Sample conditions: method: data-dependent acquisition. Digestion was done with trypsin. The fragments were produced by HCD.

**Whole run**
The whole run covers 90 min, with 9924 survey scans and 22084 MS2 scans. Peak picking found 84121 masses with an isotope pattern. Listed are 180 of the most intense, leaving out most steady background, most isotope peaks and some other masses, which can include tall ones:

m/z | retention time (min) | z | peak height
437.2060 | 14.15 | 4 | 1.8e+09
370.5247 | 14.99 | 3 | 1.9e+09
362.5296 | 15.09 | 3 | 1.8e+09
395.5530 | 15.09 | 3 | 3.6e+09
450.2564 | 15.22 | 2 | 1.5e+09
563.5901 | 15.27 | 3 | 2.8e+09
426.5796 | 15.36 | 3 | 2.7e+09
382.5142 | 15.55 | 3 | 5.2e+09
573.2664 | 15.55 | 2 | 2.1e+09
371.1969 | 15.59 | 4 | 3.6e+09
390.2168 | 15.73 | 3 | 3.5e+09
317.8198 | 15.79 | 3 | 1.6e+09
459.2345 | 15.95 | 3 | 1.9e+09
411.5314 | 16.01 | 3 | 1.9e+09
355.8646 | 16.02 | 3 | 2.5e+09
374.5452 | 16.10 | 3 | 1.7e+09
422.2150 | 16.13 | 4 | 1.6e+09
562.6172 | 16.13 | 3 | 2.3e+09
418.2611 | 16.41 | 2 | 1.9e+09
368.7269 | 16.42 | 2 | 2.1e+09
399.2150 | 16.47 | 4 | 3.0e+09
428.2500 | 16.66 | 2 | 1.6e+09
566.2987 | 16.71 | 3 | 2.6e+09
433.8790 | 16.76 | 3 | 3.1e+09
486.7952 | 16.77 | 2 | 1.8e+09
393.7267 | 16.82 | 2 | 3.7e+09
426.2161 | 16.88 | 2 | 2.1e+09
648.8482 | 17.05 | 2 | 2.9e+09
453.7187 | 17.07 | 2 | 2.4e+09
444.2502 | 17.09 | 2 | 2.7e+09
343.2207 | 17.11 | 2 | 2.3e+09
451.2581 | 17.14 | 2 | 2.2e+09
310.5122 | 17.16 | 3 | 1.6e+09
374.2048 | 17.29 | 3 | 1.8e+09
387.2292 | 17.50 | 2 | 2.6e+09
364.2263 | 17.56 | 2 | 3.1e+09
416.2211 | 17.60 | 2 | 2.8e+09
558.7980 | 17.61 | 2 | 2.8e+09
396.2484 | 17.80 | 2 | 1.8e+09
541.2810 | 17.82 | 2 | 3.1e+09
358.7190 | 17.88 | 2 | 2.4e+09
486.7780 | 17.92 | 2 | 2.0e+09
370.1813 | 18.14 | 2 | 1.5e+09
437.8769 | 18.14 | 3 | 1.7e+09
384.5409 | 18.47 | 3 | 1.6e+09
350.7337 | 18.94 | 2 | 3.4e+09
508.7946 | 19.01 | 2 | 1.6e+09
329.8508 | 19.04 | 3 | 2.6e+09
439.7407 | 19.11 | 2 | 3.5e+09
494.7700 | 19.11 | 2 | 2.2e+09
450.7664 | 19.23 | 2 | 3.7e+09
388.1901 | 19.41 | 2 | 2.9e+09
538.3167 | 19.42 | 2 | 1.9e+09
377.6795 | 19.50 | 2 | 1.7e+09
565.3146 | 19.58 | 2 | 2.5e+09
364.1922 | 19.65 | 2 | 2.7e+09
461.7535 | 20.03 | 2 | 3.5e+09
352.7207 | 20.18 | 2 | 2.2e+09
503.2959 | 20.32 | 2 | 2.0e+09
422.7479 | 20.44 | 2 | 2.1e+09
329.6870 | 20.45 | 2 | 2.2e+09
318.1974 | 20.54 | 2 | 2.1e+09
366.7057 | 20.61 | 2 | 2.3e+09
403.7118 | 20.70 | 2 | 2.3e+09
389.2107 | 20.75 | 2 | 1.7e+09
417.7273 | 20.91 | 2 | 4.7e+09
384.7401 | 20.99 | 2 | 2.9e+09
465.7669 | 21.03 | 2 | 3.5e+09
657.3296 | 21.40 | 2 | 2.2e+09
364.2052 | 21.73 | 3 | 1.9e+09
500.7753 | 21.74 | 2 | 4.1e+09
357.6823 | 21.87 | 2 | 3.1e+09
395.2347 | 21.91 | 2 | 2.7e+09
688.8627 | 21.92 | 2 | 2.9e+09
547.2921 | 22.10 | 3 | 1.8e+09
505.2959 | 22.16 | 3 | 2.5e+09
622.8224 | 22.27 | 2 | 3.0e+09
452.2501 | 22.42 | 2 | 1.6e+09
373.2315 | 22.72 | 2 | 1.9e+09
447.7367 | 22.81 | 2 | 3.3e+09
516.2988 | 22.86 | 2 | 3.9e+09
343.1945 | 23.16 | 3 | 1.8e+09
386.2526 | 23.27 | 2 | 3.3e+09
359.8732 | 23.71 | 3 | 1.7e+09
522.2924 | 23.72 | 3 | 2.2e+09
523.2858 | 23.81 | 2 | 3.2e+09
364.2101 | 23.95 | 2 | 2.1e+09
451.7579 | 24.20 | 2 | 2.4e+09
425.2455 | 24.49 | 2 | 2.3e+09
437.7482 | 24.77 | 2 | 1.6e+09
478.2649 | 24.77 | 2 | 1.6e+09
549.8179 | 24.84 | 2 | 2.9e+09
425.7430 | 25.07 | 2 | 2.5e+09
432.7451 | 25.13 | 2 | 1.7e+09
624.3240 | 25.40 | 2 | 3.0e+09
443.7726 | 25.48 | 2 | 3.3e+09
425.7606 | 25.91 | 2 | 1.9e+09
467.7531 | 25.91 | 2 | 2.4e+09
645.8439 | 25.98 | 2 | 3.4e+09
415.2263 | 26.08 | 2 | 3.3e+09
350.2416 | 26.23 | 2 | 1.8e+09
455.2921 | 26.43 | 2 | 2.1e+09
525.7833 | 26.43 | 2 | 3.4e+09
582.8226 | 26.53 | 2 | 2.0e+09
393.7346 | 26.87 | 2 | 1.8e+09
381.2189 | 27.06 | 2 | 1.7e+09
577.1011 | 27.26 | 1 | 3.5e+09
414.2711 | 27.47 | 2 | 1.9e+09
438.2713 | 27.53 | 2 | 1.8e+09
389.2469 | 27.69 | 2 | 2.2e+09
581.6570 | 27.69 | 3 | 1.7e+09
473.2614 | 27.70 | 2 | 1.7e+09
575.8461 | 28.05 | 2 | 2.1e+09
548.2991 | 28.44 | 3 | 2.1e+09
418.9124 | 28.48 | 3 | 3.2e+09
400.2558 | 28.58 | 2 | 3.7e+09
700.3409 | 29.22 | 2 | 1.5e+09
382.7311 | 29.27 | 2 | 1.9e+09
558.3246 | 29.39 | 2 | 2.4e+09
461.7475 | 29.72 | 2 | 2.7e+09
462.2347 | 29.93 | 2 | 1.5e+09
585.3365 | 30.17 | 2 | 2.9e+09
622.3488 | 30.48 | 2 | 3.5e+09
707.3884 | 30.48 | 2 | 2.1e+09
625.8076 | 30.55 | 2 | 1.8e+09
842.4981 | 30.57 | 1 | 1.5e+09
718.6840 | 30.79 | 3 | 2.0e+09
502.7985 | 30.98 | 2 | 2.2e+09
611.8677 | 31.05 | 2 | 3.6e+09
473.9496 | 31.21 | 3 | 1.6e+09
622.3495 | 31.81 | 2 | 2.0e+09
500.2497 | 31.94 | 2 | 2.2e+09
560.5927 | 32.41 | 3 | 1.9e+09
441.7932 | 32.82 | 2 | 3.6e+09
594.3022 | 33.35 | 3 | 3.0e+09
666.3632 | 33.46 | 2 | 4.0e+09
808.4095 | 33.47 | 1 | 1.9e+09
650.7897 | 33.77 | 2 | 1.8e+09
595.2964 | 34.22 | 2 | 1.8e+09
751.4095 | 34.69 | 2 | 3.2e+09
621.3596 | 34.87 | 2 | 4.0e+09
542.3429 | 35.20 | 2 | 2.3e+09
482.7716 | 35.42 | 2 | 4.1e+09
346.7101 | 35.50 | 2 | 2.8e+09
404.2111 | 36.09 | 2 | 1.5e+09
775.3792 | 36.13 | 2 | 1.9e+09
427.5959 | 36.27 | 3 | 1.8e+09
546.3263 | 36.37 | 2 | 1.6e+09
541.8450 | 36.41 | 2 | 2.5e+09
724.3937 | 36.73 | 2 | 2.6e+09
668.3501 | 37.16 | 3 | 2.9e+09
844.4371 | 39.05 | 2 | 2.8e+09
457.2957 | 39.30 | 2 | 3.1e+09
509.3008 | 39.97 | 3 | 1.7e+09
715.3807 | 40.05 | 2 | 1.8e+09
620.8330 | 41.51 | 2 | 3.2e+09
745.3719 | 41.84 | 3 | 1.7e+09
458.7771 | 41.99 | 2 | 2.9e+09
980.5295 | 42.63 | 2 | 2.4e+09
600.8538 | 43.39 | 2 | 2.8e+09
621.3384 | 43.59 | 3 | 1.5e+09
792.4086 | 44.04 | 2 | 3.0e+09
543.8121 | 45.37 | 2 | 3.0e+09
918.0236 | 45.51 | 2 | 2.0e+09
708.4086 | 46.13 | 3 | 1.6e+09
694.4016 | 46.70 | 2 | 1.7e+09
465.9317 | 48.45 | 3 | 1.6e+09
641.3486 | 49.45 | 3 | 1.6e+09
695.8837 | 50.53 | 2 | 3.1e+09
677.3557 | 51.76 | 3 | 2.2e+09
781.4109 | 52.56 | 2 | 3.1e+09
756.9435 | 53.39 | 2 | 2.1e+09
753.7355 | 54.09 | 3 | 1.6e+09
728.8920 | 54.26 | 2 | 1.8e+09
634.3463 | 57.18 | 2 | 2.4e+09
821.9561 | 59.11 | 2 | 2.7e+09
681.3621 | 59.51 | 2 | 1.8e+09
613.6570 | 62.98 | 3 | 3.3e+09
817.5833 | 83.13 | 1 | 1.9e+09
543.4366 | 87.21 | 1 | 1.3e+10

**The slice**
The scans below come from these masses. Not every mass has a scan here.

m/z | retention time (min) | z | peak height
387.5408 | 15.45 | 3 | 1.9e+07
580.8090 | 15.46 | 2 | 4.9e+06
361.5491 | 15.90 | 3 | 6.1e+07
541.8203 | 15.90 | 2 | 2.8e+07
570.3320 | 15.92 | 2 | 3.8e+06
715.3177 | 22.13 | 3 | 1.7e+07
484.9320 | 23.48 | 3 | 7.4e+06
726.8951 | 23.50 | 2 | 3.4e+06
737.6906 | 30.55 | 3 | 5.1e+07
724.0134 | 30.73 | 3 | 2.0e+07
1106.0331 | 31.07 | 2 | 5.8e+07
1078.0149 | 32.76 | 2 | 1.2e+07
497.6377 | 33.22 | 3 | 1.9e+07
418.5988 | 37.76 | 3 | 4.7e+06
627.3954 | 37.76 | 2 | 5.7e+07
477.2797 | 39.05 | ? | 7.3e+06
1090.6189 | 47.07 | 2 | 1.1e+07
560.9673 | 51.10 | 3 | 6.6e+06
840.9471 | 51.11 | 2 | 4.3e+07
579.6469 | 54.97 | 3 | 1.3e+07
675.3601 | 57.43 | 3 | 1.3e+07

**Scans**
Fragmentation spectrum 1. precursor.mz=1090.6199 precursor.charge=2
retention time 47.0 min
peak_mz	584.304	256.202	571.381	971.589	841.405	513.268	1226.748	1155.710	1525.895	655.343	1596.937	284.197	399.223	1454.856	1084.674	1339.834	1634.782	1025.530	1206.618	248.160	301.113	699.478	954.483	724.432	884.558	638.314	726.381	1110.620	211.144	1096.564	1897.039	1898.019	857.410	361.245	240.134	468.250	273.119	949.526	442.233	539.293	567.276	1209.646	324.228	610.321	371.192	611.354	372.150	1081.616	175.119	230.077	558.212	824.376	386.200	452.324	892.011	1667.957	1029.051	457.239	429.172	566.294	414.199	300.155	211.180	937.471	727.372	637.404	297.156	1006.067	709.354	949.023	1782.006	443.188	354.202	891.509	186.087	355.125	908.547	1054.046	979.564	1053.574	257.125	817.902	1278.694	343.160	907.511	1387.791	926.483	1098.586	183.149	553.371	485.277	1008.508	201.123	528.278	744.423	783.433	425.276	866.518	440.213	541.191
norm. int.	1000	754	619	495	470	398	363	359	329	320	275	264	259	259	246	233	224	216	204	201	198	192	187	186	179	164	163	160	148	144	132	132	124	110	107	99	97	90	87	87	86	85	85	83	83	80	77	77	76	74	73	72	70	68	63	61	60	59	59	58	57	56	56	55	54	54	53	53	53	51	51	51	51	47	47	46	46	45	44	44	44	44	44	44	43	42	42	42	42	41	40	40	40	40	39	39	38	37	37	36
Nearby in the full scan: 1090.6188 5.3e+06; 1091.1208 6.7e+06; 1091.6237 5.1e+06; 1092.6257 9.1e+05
Identified fragments: internal PL-CO (183.15), internal NA (186.09), internal IS (201.12), internal PL (211.14), internal DN (230.08), y2 (248.16), a2 (256.20), internal NAA (257.13), internal SGQ (273.12), b2 (284.20), internal ADL (300.16), internal DNA (301.11), internal PLI (324.23), internal LDN (343.16), y3 (361.25), internal AADL (371.19), internal DNAA (372.15), internal ISGQ (386.20), b3 (399.22), internal LDNA (414.20), internal PLIT (425.28), internal KPLI (452.32), b4 (513.27), y5-H2O (553.37), b5-H2O (566.29), b5-NH3 (567.28), y5 (571.38), b5 (584.30), b6-NH3 (638.31), b6 (655.34), y6 (699.48), b7-NH3 (709.35), b7 (726.38), b8-NH3 (824.38), b8 (841.41), y8 (884.56), y18++ (891.51), y18++ M+1 (892.01), b9-NH3 (937.47), y19++ (949.02), y19++ M+1 (949.53), b9 (954.48), y9 (971.59), b10-NH3 (1008.51), b10 (1025.53), prec-H2O++ (1081.62), y10 (1084.67), b11 (1096.56), y11 (1155.71), b12 (1209.65), y12 (1226.75), y13 (1339.83), y14 (1454.86), y15 (1525.90), y16 (1596.94), y17 (1667.96), y18 (1782.01), y19 (1897.04)
What it could be:
- (+57.02)-LLDNAAADLAAISGQKPLITK 45%
- none of these 55%

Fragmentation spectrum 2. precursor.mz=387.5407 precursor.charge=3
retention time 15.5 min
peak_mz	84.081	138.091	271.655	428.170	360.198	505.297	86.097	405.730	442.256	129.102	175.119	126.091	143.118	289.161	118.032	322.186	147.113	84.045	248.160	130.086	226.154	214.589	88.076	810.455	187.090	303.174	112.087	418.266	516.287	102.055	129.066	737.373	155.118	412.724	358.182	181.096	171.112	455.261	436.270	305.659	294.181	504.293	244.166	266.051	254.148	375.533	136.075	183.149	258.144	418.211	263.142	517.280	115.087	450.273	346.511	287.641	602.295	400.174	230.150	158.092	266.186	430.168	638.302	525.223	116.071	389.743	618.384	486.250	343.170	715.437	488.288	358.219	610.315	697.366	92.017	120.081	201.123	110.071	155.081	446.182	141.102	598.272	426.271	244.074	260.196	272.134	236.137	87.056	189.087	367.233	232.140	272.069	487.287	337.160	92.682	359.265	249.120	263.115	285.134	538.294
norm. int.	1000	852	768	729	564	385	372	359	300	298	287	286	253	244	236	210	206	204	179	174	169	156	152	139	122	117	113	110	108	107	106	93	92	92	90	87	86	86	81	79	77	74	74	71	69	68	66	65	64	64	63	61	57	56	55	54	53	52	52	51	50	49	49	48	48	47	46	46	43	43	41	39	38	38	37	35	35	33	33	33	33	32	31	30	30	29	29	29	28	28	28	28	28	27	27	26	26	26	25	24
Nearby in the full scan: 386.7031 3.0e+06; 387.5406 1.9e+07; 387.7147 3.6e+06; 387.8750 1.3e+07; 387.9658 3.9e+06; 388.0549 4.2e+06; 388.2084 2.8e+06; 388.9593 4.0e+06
Identified fragments: immonium E-H2O (84.05), immonium K-NH3 (84.08), immonium L/I (86.10), a1 (102.06), immonium R-NH3 (112.09), y2-NH3++ (116.07), immonium K(ac)-NH3 (126.09), y1-H2O (129.10), y1-NH3 (130.09), immonium K(ac) (143.12), y1 (147.11), y3-NH3++ (201.12), b3-H2O++ (214.59), y2-H2O (230.15), y2 (248.16), b4-H2O++ (263.12), b2-H2O (272.07), y6++ (358.22), y3 (418.27), b3-H2O (428.17), y7++ (436.27), b3 (446.18), y4-H2O (487.29), y4 (505.30), y8++ (516.29), b4-H2O (525.22), y5 (618.38), b5-H2O (638.30), y6 (715.44)
What it could be:
- EC(+57.02)RPLSK(+42.01)TK 90%

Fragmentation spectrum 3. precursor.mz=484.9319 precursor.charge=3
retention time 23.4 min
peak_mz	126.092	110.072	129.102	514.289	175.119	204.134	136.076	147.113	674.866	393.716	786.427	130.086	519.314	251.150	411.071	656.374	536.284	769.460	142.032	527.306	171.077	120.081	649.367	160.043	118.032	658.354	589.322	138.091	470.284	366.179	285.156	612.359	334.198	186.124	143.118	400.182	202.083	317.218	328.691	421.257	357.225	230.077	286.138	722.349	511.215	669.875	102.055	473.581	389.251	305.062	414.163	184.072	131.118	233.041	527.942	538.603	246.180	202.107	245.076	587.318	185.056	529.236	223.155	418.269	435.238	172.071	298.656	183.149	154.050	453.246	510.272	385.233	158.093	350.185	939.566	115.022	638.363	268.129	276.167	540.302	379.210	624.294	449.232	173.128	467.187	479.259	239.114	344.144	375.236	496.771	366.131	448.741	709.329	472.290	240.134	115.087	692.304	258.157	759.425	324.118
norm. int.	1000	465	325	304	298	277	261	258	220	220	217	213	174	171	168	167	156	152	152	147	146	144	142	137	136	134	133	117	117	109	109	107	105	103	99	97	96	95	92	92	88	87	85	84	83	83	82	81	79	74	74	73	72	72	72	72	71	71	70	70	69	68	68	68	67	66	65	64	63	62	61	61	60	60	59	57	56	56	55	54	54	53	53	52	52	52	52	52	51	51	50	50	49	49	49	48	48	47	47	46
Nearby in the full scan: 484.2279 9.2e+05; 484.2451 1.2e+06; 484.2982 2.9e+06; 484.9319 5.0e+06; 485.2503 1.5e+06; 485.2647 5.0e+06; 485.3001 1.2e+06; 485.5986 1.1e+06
Identified fragments: immonium H (110.07), immonium K(ac)-NH3 (126.09), y1-H2O (129.10), y1-NH3 (130.09), immonium K(ac) (143.12), y1 (147.11), y2-H2O (186.12), a2 (202.08), y2 (204.13), b2 (230.08), internal NGI (285.16), y3 (317.22), y6++ (328.69), y7++ (385.23), b3 (400.18), y4 (418.27), internal GIIH (421.26), internal IHTT (453.25), y9++ (470.28), prec-NH3+++ (479.26), y5 (519.31), y10++ (527.31), y11++ (612.36), y6-H2O (638.36), y6 (656.37), y12++ (669.88), y7 (769.46), y9 (939.57)
What it could be:
- NDK(+42.01)NGIIHTTIGK 90%

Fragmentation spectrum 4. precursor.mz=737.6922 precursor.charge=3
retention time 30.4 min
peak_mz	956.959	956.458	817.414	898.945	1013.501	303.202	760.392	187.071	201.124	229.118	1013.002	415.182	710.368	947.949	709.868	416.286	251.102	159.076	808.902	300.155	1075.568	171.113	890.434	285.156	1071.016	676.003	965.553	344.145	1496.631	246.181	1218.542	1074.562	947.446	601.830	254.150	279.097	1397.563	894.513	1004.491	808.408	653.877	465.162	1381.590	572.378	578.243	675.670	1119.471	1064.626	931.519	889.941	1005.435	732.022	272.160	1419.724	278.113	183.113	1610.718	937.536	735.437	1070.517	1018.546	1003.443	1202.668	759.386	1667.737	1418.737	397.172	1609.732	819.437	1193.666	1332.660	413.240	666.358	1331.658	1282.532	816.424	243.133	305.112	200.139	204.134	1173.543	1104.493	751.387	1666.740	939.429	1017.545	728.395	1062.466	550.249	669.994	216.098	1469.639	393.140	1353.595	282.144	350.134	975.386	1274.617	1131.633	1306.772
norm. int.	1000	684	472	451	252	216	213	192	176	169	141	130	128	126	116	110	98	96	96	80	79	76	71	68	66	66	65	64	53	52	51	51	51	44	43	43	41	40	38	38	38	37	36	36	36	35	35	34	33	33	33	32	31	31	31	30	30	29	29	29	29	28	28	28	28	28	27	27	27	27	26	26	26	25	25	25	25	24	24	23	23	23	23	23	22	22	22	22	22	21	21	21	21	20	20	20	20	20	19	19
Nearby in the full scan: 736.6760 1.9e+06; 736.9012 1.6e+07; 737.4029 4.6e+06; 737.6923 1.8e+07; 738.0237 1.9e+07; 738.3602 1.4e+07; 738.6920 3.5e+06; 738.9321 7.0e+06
Identified fragments: a2 (159.08), internal IG (171.11), b2 (187.07), internal DI-CO (201.12), internal NT (216.10), internal DI (229.12), y2 (246.18), internal DY-CO (251.10), a3 (272.16), internal YN (278.11), internal DY (279.10), b3-H2O (282.14), b3 (300.16), y3 (303.20), internal DID (344.15), internal DYN (393.14), b4-H2O (397.17), b4 (415.18), y4 (416.29), a5 (550.25), y6 (572.38), b5 (578.24), y11++ (601.83), y12++ (666.36), y18+++ (675.67), y18+++ M+1 (676.00), y13++ (709.87), y13++ M+1 (710.37), prec-NH3+++ (732.02), y7 (735.44), y14-H2O++ (751.39), y14++ (760.39), y15-H2O++ (808.41), y15-NH3++ (808.90), y15++ (817.41), y16-H2O++ (889.94), y16-NH3++ (890.43), y16++ (898.95), y9 (937.54), y17-H2O++ (947.45), y17-NH3++ (947.95), y17++ (956.46), y17++ M+1 (956.96), y18-NH3++ (1004.49), y18++ (1013.00), y18++ M+1 (1013.50), y19++ (1070.52), y19++ M+1 (1071.02), y13 (1418.74)
What it could be:
- ADIDYNTSEAH(+57.02)TTYGVIGVK 35%
- ADIDYNTSEAH(+57.02)TTYGVLGVK 35%
- none of these 30%
The sequence fits with Ile and with Leu.

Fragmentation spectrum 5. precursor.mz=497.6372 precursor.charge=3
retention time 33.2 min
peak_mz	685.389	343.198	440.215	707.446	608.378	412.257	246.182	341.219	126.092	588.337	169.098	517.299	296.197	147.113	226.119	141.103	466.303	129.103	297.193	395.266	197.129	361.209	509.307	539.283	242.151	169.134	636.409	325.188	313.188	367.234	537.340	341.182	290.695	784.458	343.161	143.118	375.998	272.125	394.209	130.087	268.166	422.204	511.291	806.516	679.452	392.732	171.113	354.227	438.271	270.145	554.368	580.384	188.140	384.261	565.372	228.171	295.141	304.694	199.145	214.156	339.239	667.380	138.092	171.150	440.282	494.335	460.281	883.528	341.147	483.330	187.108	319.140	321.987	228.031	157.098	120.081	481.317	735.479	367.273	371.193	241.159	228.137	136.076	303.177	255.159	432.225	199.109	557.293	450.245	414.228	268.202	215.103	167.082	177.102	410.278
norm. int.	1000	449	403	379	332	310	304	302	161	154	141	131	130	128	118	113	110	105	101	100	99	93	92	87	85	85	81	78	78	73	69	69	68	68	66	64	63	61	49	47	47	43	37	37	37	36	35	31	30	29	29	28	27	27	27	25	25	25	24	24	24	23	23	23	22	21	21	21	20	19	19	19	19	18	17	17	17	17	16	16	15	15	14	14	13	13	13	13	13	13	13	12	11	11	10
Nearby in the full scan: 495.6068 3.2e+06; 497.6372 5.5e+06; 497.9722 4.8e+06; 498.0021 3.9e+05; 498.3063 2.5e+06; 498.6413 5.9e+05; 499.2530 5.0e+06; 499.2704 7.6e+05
Identified fragments: immonium K(ac)-NH3 (126.09), y1-H2O (129.10), y1-NH3 (130.09), internal AP-CO (141.10), a2 (143.12), y1 (147.11), internal GV (157.10), internal AP (169.10), internal PV-CO (169.13), b2 (171.11), internal VV-CO (171.15), internal VD-CO (187.11), internal PV (197.13), internal VV (199.15), internal AK(+42.01)-CO (214.16), internal VD (215.10), internal PAG (226.12), internal AGV (228.14), y2-H2O (228.17), internal AK(+42.01) (242.15), y2 (246.18), b5++ (255.16), internal APV (268.17), internal GVD (272.13), internal PVV (296.20), b6++ (304.69), internal AK(+42.01)A (313.19), internal VPAG (325.19), b3 (341.22), internal AGVD (343.16), y7++ (343.20), b7++ (354.23), y3 (361.21), internal APVV (367.23), internal GVDV (371.19), a4 (384.26), y8++ (392.73), internal PVVV (395.27), b4 (412.26), internal K(+42.01)APV (438.27), internal PAGVD (440.22), y4 (460.28), a5 (481.32), b5 (509.31), y5 (517.30), internal PAGVDV (539.28), a6 (580.38), y6 (588.34), b6 (608.38), y7-H2O (667.38), a7 (679.45), y7 (685.39), b7 (707.45), y8 (784.46), b8 (806.52), y9 (883.53)
What it could be:
- VAK(+42.01)APVVVPAGVDVK 55%
- (+42.01)-VAKAPVVVPAGVDVK 30%
- none of these 15%
The doubt is over which residue is modified.

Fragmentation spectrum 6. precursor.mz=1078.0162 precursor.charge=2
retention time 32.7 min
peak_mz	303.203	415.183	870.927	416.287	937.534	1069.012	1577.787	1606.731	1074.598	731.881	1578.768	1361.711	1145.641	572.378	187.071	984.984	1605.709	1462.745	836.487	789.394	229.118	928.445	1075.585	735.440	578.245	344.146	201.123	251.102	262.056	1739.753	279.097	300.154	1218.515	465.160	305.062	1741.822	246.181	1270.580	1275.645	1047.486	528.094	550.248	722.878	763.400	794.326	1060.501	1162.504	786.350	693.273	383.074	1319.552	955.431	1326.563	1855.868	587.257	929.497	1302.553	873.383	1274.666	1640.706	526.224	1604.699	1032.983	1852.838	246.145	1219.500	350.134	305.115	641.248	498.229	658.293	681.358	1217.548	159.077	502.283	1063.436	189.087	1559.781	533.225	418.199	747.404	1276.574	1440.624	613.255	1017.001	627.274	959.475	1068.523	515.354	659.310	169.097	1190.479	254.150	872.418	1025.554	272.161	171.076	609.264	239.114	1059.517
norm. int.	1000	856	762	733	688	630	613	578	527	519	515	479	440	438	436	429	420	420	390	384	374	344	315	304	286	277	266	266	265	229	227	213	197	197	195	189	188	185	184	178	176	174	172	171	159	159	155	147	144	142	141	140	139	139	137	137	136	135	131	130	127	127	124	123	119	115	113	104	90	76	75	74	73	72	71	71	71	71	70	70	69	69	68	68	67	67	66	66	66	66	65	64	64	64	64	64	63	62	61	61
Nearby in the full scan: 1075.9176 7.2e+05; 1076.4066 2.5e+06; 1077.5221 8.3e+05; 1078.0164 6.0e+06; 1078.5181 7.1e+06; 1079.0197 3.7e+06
Identified fragments: a2 (159.08), internal TS-H2O (171.08), b2 (187.07), internal TS (189.09), internal DI-CO (201.12), internal DI (229.12), internal HT (239.11), y2 (246.18), internal DY-CO (251.10), a3 (272.16), internal DY (279.10), b3 (300.15), y3 (303.20), internal DID (344.15), b4 (415.18), y4 (416.29), y5 (515.35), a5 (550.25), y6 (572.38), b5 (578.25), y13++ (681.36), b6 (693.27), y14-H2O++ (722.88), y14++ (731.88), y7 (735.44), y15++ (789.39), b7 (794.33), y8 (836.49), y16++ (870.93), y17++ (928.45), y9 (937.53), b18++ (955.43), y18++ (984.98), b10-H2O (1063.44), prec-H2O++ (1069.01), y10 (1074.60), y11 (1145.64), y12 (1274.67), b12 (1319.55), y13 (1361.71), y14 (1462.75), y15-H2O (1559.78), y15 (1577.79), b16 (1739.75), b17 (1852.84), y17 (1855.87)
What it could be:
- ADIDYN(+0.98)TSEAHTTYGVIGVK 50%
- ADIDYN(+0.98)TSEAHTTYGVLGVK 50%
The sequence fits with Ile and with Leu.

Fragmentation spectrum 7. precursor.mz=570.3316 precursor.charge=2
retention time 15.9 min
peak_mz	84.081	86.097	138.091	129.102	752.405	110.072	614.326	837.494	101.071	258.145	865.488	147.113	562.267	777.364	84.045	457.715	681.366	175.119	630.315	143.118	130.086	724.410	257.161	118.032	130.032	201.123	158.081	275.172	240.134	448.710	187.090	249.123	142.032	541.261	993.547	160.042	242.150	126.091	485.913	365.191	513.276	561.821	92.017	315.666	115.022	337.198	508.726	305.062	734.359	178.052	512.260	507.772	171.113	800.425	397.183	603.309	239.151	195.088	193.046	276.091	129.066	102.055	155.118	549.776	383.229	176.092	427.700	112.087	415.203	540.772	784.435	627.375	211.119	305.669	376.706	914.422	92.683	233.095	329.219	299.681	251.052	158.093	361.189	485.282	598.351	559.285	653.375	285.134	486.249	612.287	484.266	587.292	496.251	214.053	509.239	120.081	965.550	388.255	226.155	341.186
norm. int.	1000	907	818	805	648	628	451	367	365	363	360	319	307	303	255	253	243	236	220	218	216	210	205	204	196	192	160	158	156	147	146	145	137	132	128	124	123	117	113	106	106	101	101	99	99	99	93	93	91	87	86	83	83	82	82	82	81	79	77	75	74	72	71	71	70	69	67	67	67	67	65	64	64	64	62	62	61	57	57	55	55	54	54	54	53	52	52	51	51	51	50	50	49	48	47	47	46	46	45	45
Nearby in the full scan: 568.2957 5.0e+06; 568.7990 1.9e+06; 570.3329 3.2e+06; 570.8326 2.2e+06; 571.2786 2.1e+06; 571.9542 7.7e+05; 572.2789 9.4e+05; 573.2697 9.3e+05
Identified fragments: immonium Q-NH3 (84.05), immonium K-NH3 (84.08), immonium L/I (86.10), immonium Q (101.07), immonium R-NH3 (112.09), y1-H2O (129.10), y1-NH3 (130.09), y1 (147.11), b2-NH3 (211.12), internal PAA (240.13), y2-H2O (257.16), y2-NH3 (258.15), y2 (275.17), b5++ (305.67), b6++ (341.19), b7++ (376.71), y3 (388.26), b3-NH3 (397.18), a4 (485.28), b4-NH3 (496.25), b4 (513.28), prec-NH3++ (561.82), a6 (653.38), b6 (681.37), a7 (724.41), b7 (752.41), a8 (837.49), b8 (865.49), a9 (965.55), b9 (993.55)
What it could be:
- ARE(+57.02)VPAAIQK 80%
- none of these 20%

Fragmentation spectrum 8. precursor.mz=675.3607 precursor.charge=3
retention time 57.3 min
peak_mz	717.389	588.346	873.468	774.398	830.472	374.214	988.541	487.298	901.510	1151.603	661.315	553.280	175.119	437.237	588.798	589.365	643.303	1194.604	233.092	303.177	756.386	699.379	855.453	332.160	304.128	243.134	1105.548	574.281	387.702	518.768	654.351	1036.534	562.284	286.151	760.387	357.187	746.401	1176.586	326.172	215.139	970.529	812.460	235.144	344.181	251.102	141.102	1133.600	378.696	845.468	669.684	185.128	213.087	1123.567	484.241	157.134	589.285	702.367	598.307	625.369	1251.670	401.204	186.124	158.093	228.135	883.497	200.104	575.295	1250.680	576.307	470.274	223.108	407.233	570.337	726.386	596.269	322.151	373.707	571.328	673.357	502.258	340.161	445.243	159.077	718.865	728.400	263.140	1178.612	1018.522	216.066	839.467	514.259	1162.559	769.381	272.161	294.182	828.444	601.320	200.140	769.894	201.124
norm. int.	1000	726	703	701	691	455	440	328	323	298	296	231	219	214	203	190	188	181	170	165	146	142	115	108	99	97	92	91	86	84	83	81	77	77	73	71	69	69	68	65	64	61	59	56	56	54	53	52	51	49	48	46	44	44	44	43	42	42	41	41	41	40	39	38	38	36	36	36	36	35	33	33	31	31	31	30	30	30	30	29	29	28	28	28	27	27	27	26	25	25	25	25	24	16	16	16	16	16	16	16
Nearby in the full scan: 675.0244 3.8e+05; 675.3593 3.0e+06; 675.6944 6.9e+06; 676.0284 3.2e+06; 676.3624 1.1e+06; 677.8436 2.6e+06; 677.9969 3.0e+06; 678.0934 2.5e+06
Identified fragments: internal AL-CO (157.13), y1-NH3 (158.09), internal SA (159.08), y1 (175.12), internal AL (185.13), internal AQ (200.10), internal SI (201.12), internal TL (215.14), internal YS-CO (223.11), internal YS-H2O (233.09), internal VY-CO (235.14), internal LE (243.13), internal YS (251.10), internal VY (263.14), internal SAL (272.16), y2-NH3 (286.15), y2 (303.18), internal LET-H2O (326.17), internal LET (344.18), y3-NH3 (357.19), y3 (374.21), b7-H2O++ (378.70), b7++ (387.70), internal AESI (401.20), b8++ (437.24), b4 (445.24), y4-NH3 (470.27), y4 (487.30), b9++ (518.77), b10-H2O++ (553.28), b10++ (562.28), y5-H2O (570.34), b5 (574.28), y10++ (576.31), y5 (588.35), b11-H2O++ (588.80), b11-NH3++ (589.29), b6-H2O (643.30), b12++ (654.35), b6 (661.32), prec-NH3+++ (669.68), y6-H2O (699.38), y6 (717.39), b13++ (718.87), a7 (746.40), b7-H2O (756.39), b14-H2O++ (760.39), b7 (774.40), y7-H2O (812.46), y7 (830.47), a8 (845.47), b8-H2O (855.45), b8 (873.47), y8-H2O (883.50), y8 (901.51), y9-H2O (970.53), y9 (988.54), b9-H2O (1018.52), b9 (1036.53), b10-H2O (1105.55), b10 (1123.57), y10-H2O (1133.60), y10 (1151.60), b11-H2O (1176.59), b11 (1194.60), y11 (1250.68)
What it could be:
- K(+57.02)STAESIVYSALETLAQR 70%
- (+57.02)-KSTAESIVYSALETLAQR 15%
- none of these 15%
The doubt is over which residue is modified.

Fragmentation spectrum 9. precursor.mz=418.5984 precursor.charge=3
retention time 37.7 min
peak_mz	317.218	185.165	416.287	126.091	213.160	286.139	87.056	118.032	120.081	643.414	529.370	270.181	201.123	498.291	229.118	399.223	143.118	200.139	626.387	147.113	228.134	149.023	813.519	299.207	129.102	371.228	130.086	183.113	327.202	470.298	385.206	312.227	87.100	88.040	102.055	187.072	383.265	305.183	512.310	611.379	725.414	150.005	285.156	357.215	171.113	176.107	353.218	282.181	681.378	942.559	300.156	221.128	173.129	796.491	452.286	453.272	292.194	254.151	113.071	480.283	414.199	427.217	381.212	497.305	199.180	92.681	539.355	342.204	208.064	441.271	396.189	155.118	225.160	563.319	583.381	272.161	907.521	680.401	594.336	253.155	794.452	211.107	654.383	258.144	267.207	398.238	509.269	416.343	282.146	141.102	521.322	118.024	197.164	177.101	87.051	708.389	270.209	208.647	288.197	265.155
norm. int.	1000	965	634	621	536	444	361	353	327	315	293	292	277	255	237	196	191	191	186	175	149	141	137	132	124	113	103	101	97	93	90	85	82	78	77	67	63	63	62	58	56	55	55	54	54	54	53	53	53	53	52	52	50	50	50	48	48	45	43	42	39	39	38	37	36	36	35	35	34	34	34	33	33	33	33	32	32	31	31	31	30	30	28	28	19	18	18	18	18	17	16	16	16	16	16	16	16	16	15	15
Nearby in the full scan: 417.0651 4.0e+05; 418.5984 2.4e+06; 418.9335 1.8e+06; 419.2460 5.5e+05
Identified fragments: immonium N (87.06), immonium E (102.06), immonium K(ac)-NH3 (126.09), y1-H2O (129.10), y1-NH3 (130.09), immonium K(ac) (143.12), y1 (147.11), internal GI (171.11), a2 (185.17), internal EG (187.07), internal IN-CO (200.14), internal VE-CO (201.12), y3++ (208.65), internal VE-H2O (211.11), b2 (213.16), internal IN (228.13), internal VE (229.12), internal VK(+42.01) (270.18), internal EGI-H2O (282.15), internal GIN (285.16), internal VEG (286.14), y2-H2O (299.21), internal EGI (300.16), b3 (312.23), y2 (317.22), internal NLV (327.20), internal IVE (342.20), internal LVK(+42.01) (383.27), internal GINL (398.24), internal IVEG (399.22), internal EGIN (414.20), y3 (416.29), b4 (441.27), a5 (470.30), b5-H2O (480.28), internal NLVK(+42.01) (497.31), b5 (498.29), y9-H2O++ (512.31), y9++ (521.32), y4 (529.37), a6 (583.38), b6 (611.38), y5-NH3 (626.39), y5 (643.41), b7-NH3 (708.39), b7 (725.41), y7-NH3 (796.49), y7 (813.52), y8 (942.56)
What it could be:
- VIVEGINLVK(+42.01)K 90%

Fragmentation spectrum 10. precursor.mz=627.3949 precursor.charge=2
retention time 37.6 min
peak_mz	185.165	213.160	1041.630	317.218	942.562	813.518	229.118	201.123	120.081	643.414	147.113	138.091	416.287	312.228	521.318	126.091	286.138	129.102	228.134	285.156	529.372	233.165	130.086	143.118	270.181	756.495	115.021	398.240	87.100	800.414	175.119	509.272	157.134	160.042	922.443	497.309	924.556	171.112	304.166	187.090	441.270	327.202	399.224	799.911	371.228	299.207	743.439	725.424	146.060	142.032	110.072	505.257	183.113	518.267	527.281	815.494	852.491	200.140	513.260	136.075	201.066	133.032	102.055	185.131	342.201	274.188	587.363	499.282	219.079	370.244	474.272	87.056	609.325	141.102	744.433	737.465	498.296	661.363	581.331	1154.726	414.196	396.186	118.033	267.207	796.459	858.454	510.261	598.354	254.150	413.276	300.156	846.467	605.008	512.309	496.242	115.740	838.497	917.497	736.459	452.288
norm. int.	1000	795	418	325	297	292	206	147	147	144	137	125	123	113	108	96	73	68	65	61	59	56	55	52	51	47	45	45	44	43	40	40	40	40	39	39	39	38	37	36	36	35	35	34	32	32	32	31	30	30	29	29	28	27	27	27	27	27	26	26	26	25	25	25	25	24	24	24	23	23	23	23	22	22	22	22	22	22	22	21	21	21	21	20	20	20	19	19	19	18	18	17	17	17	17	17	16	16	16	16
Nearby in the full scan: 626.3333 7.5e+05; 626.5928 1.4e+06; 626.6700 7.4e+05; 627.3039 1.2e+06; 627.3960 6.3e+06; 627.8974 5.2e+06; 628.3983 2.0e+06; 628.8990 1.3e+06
The same neutral mass as scan 9, at another charge and at about the same time. Shared peaks include that scan's y1, y2, y3, y4, y5, y7, y8 and y9++.
Identified fragments: immonium N (87.06), immonium E (102.06), immonium K(ac)-NH3 (126.09), y1-H2O (129.10), y1-NH3 (130.09), immonium K(ac) (143.12), y1 (147.11), internal GI (171.11), a2 (185.17), internal IN-CO (200.14), internal VE-CO (201.12), b2 (213.16), internal IN (228.13), internal VE (229.12), internal VK(+42.01) (270.18), internal GIN (285.16), internal VEG (286.14), y2-H2O (299.21), internal EGI (300.16), b3 (312.23), y2 (317.22), internal NLV (327.20), internal IVE (342.20), internal GINL (398.24), internal IVEG (399.22), a4 (413.28), internal EGIN (414.20), y3 (416.29), b4 (441.27), internal NLVK(+42.01) (497.31), b5 (498.30), y9-H2O++ (512.31), y9++ (521.32), y4 (529.37), y5 (643.41), b7 (725.42), y6 (756.50), y7 (813.52), b8 (838.50), y8-H2O (924.56), y8 (942.56), y9 (1041.63)
What it could be:
- VIVEGINLVK(+42.01)K 90%

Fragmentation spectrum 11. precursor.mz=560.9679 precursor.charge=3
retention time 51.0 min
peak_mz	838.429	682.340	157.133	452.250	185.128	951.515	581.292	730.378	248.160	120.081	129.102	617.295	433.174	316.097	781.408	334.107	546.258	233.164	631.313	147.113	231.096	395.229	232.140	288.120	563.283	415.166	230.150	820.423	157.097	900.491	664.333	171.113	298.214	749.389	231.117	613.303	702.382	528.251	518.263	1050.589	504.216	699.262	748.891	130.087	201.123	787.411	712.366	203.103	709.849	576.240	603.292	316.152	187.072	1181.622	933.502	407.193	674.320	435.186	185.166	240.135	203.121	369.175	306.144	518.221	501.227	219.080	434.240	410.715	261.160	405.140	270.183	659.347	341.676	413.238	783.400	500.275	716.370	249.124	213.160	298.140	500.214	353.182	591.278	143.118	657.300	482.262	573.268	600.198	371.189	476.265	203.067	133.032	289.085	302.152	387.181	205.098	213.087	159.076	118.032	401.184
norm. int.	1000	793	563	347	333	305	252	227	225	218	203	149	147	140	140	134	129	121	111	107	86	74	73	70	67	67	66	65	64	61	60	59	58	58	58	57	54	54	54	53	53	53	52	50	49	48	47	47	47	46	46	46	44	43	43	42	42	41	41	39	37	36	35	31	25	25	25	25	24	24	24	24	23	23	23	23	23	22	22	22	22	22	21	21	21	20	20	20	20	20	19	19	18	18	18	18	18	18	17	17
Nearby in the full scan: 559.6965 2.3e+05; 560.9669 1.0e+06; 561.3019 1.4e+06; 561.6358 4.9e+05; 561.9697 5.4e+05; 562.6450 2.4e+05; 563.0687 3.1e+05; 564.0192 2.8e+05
Identified fragments: immonium F (120.08), y1-H2O (129.10), y1-NH3 (130.09), internal IG-CO (143.12), y1 (147.11), internal GV (157.10), a2 (157.13), internal EG-CO (159.08), internal IG (171.11), b2 (185.13), internal VI-CO (185.17), internal EG (187.07), internal VT (201.12), internal N(+0.98)S (203.07), internal TE-CO (203.10), internal MV-CO (203.12), internal GF (205.10), internal TE-H2O (213.09), internal VI (213.16), internal SM (219.08), y2-H2O (230.15), internal TE (231.10), internal MV (231.12), y2 (248.16), internal FT (249.12), internal VIG (270.18), internal TEG (288.12), internal LN(+0.98)S-H2O (298.14), b3 (298.21), internal GFT (306.14), internal N(+0.98)SM-H2O (316.10), internal LN(+0.98)S (316.15), internal N(+0.98)SM (334.11), y6++ (341.68), y3 (395.23), y8-H2O++ (410.72), b4 (413.24), internal N(+0.98)SMV (433.17), y4-H2O (434.24), internal TEGF (435.19), y4 (452.25), y9++ (476.27), b5-H2O (482.26), b5 (500.28), y5-H2O (563.28), y5 (581.29), b6-H2O (613.30), b6 (631.31), y6-H2O (664.33), y6 (682.34), a7 (702.38), b7-H2O (712.37), b7 (730.38), y14++ (748.89), y14++ M+1 (749.39), y7 (781.41), y8-H2O (820.42), y8 (838.43), b9 (900.49), y9-H2O (933.50), y9 (951.52), y10 (1050.59), y11 (1181.62)
What it could be:
- ALLN(+0.98)SMVIGVTEGFTK 98%

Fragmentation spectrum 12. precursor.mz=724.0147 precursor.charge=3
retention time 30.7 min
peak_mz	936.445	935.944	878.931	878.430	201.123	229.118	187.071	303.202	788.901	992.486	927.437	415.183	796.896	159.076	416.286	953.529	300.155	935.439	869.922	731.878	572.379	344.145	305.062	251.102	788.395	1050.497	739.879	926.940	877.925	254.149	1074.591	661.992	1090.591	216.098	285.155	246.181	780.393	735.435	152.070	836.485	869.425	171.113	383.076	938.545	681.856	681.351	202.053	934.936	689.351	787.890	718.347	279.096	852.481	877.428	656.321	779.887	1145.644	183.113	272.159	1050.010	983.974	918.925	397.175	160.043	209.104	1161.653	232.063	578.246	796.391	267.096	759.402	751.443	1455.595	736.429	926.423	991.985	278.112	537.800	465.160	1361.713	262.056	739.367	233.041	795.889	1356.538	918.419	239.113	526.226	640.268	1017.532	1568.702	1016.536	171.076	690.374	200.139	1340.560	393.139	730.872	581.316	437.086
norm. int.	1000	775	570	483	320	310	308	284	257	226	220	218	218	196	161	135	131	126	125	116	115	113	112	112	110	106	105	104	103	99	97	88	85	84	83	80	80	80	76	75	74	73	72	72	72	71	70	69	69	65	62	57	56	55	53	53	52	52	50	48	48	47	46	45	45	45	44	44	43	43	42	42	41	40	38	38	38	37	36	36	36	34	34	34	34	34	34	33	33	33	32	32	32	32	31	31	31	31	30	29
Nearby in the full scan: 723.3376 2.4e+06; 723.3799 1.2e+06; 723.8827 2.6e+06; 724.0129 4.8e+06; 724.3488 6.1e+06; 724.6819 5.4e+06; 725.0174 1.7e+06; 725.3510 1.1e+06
Identified fragments: no ion series assigned
What it could be: unknown

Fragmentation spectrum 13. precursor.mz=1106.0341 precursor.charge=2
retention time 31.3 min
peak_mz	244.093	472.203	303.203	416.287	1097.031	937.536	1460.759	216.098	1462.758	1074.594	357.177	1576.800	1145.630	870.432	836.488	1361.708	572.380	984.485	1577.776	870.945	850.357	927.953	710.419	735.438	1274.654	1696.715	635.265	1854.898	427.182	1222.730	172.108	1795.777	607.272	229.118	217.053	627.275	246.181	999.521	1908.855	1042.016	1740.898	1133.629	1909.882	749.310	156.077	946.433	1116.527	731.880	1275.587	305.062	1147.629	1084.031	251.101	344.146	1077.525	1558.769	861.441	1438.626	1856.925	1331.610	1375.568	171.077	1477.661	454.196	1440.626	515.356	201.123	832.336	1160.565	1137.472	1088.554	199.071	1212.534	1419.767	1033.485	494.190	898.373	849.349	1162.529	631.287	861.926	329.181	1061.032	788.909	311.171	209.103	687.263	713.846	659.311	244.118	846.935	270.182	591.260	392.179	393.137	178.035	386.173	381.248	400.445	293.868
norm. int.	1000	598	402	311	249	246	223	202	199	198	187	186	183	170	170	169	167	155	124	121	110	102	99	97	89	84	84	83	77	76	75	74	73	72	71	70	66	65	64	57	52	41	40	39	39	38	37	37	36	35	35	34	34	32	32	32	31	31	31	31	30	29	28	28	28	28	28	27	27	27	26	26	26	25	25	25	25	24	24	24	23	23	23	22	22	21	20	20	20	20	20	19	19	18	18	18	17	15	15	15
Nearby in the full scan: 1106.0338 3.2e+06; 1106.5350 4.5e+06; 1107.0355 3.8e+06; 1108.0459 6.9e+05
Identified fragments: internal DI-CO (201.12), internal AH (209.10), a2 (216.10), internal DI (229.12), b2 (244.09), y2 (246.18), internal GVI (270.18), y3 (303.20), a3 (329.18), internal DID (344.15), b3 (357.18), internal IDY (392.18), y4 (416.29), b4-H2O (454.20), b4 (472.20), internal DYNT (494.19), y5 (515.36), y6 (572.38), a5 (607.27), b5 (635.27), y14++ (731.88), y7 (735.44), b6 (749.31), y15++ (788.91), y8 (836.49), b7 (850.36), y16-NH3++ (861.93), y16++ (870.43), y17++ (927.95), y9 (937.54), y18++ (984.49), y19-NH3++ (1033.49), y10 (1074.59), prec-H2O++ (1097.03), b10 (1137.47), y11 (1145.63), y13 (1361.71), b12 (1375.57), y14 (1462.76), y15-H2O (1558.77), y15 (1576.80), b15 (1696.72), b16 (1795.78), y17 (1854.90), b17 (1908.86)
What it could be:
- (+57.02)-ADIDYNTSEAHTTYGVIGVK 35%
- (+57.02)-ADIDYNTSEAHTTYGVLGVK 35%
- none of these 30%
The sequence fits with Ile and with Leu.

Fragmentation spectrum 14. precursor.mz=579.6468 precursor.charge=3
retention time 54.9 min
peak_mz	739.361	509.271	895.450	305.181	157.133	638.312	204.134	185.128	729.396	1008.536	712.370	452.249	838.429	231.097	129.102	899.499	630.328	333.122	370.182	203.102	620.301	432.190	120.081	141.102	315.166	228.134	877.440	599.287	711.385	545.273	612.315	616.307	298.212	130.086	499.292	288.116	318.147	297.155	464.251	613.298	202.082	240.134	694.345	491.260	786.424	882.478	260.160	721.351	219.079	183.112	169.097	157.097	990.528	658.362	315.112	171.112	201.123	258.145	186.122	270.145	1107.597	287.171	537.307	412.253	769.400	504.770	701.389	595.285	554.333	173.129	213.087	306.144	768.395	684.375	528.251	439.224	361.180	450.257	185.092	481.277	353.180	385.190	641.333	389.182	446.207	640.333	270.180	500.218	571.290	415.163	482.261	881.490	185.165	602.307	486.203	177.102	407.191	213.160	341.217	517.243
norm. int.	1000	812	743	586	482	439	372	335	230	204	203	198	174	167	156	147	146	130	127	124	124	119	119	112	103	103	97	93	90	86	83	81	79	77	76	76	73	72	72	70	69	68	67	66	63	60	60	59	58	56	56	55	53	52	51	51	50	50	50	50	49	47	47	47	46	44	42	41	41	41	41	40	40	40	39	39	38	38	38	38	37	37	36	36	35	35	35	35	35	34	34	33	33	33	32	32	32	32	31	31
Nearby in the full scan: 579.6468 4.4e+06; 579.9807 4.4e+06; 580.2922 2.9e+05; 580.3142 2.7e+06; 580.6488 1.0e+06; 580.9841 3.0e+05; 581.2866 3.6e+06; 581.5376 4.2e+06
Identified fragments: no ion series assigned
What it could be: no reliable match

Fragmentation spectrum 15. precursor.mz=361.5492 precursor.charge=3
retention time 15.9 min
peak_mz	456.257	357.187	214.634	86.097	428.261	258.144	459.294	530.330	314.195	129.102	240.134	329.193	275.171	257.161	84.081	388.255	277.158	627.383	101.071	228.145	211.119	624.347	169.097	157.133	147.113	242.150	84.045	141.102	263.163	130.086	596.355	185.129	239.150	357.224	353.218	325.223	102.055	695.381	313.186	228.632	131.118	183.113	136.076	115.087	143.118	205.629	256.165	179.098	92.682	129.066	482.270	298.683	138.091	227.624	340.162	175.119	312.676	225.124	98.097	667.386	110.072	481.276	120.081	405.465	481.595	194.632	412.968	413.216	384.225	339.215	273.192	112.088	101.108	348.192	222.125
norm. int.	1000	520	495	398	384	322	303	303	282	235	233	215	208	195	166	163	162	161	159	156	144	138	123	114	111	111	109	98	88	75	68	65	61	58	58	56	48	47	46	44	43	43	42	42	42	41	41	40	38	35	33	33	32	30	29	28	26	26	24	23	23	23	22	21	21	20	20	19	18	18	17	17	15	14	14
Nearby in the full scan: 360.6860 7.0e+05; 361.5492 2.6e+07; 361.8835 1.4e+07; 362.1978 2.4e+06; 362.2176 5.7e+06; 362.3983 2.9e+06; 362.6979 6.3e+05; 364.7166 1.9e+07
Identified fragments: immonium E-H2O (84.05), immonium K-NH3 (84.08), immonium L/I (86.10), immonium Q (101.07), immonium K (101.11), immonium E (102.06), immonium R-NH3 (112.09), y1-H2O (129.10), y1-NH3 (130.09), y2++ (138.09), internal PA-CO (141.10), y1 (147.11), internal AI-CO (157.13), internal PA (169.10), b3++ (179.10), internal AI (185.13), y3++ (194.63), b2-NH3 (211.12), b2 (228.15), b4++ (228.63), internal PAA (240.13), internal IQ (242.15), internal AAI (256.17), y2-H2O (257.16), y2-NH3 (258.14), y2 (275.17), b5++ (277.16), b6++ (312.68), internal AIQ (313.19), y6++ (314.20), a3 (329.19), b3-NH3 (340.16), b7++ (348.19), internal PAAI (353.22), b3 (357.19), internal AAIQ (384.23), y3 (388.26), a4 (428.26), b4 (456.26), y4 (459.29), internal PAAIQ (481.28), internal REVP (482.27), y5 (530.33), a6 (596.36), b6 (624.35), y6 (627.38), a7 (667.39), b7 (695.38)
What it could be:
- AREVPAAIQK 99%

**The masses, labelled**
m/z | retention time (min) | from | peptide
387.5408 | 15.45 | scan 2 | EC(+57.02)RPLSK(+42.01)TK
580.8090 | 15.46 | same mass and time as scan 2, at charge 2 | EC(+57.02)RPLSK(+42.01)TK
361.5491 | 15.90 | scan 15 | AREVPAAIQK
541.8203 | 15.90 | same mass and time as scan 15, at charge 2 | AREVPAAIQK
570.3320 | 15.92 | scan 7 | ARE(+57.02)VPAAIQK (uncertain)
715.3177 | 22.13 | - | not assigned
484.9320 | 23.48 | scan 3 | NDK(+42.01)NGIIHTTIGK
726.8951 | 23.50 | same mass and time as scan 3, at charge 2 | NDK(+42.01)NGIIHTTIGK
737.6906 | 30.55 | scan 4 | ADIDYNTSEAH(+57.02)TTYGVIGVK (only a guess)
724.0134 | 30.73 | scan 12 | not assigned
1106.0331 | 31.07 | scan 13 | (+57.02)-ADIDYNTSEAHTTYGVIGVK (only a guess)
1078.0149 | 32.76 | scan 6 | ADIDYN(+0.98)TSEAHTTYGVIGVK (I or L uncertain)
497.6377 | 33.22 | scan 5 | VAK(+42.01)APVVVPAGVDVK (site uncertain)
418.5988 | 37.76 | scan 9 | VIVEGINLVK(+42.01)K
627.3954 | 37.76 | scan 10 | VIVEGINLVK(+42.01)K
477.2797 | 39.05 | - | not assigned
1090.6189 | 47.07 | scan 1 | (+57.02)-LLDNAAADLAAISGQKPLITK (only a guess)
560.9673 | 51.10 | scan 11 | ALLN(+0.98)SMVIGVTEGFTK
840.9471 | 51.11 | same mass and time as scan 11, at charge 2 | ALLN(+0.98)SMVIGVTEGFTK
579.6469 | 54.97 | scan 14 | not assigned
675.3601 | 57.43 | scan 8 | K(+57.02)STAESIVYSALETLAQR (site uncertain)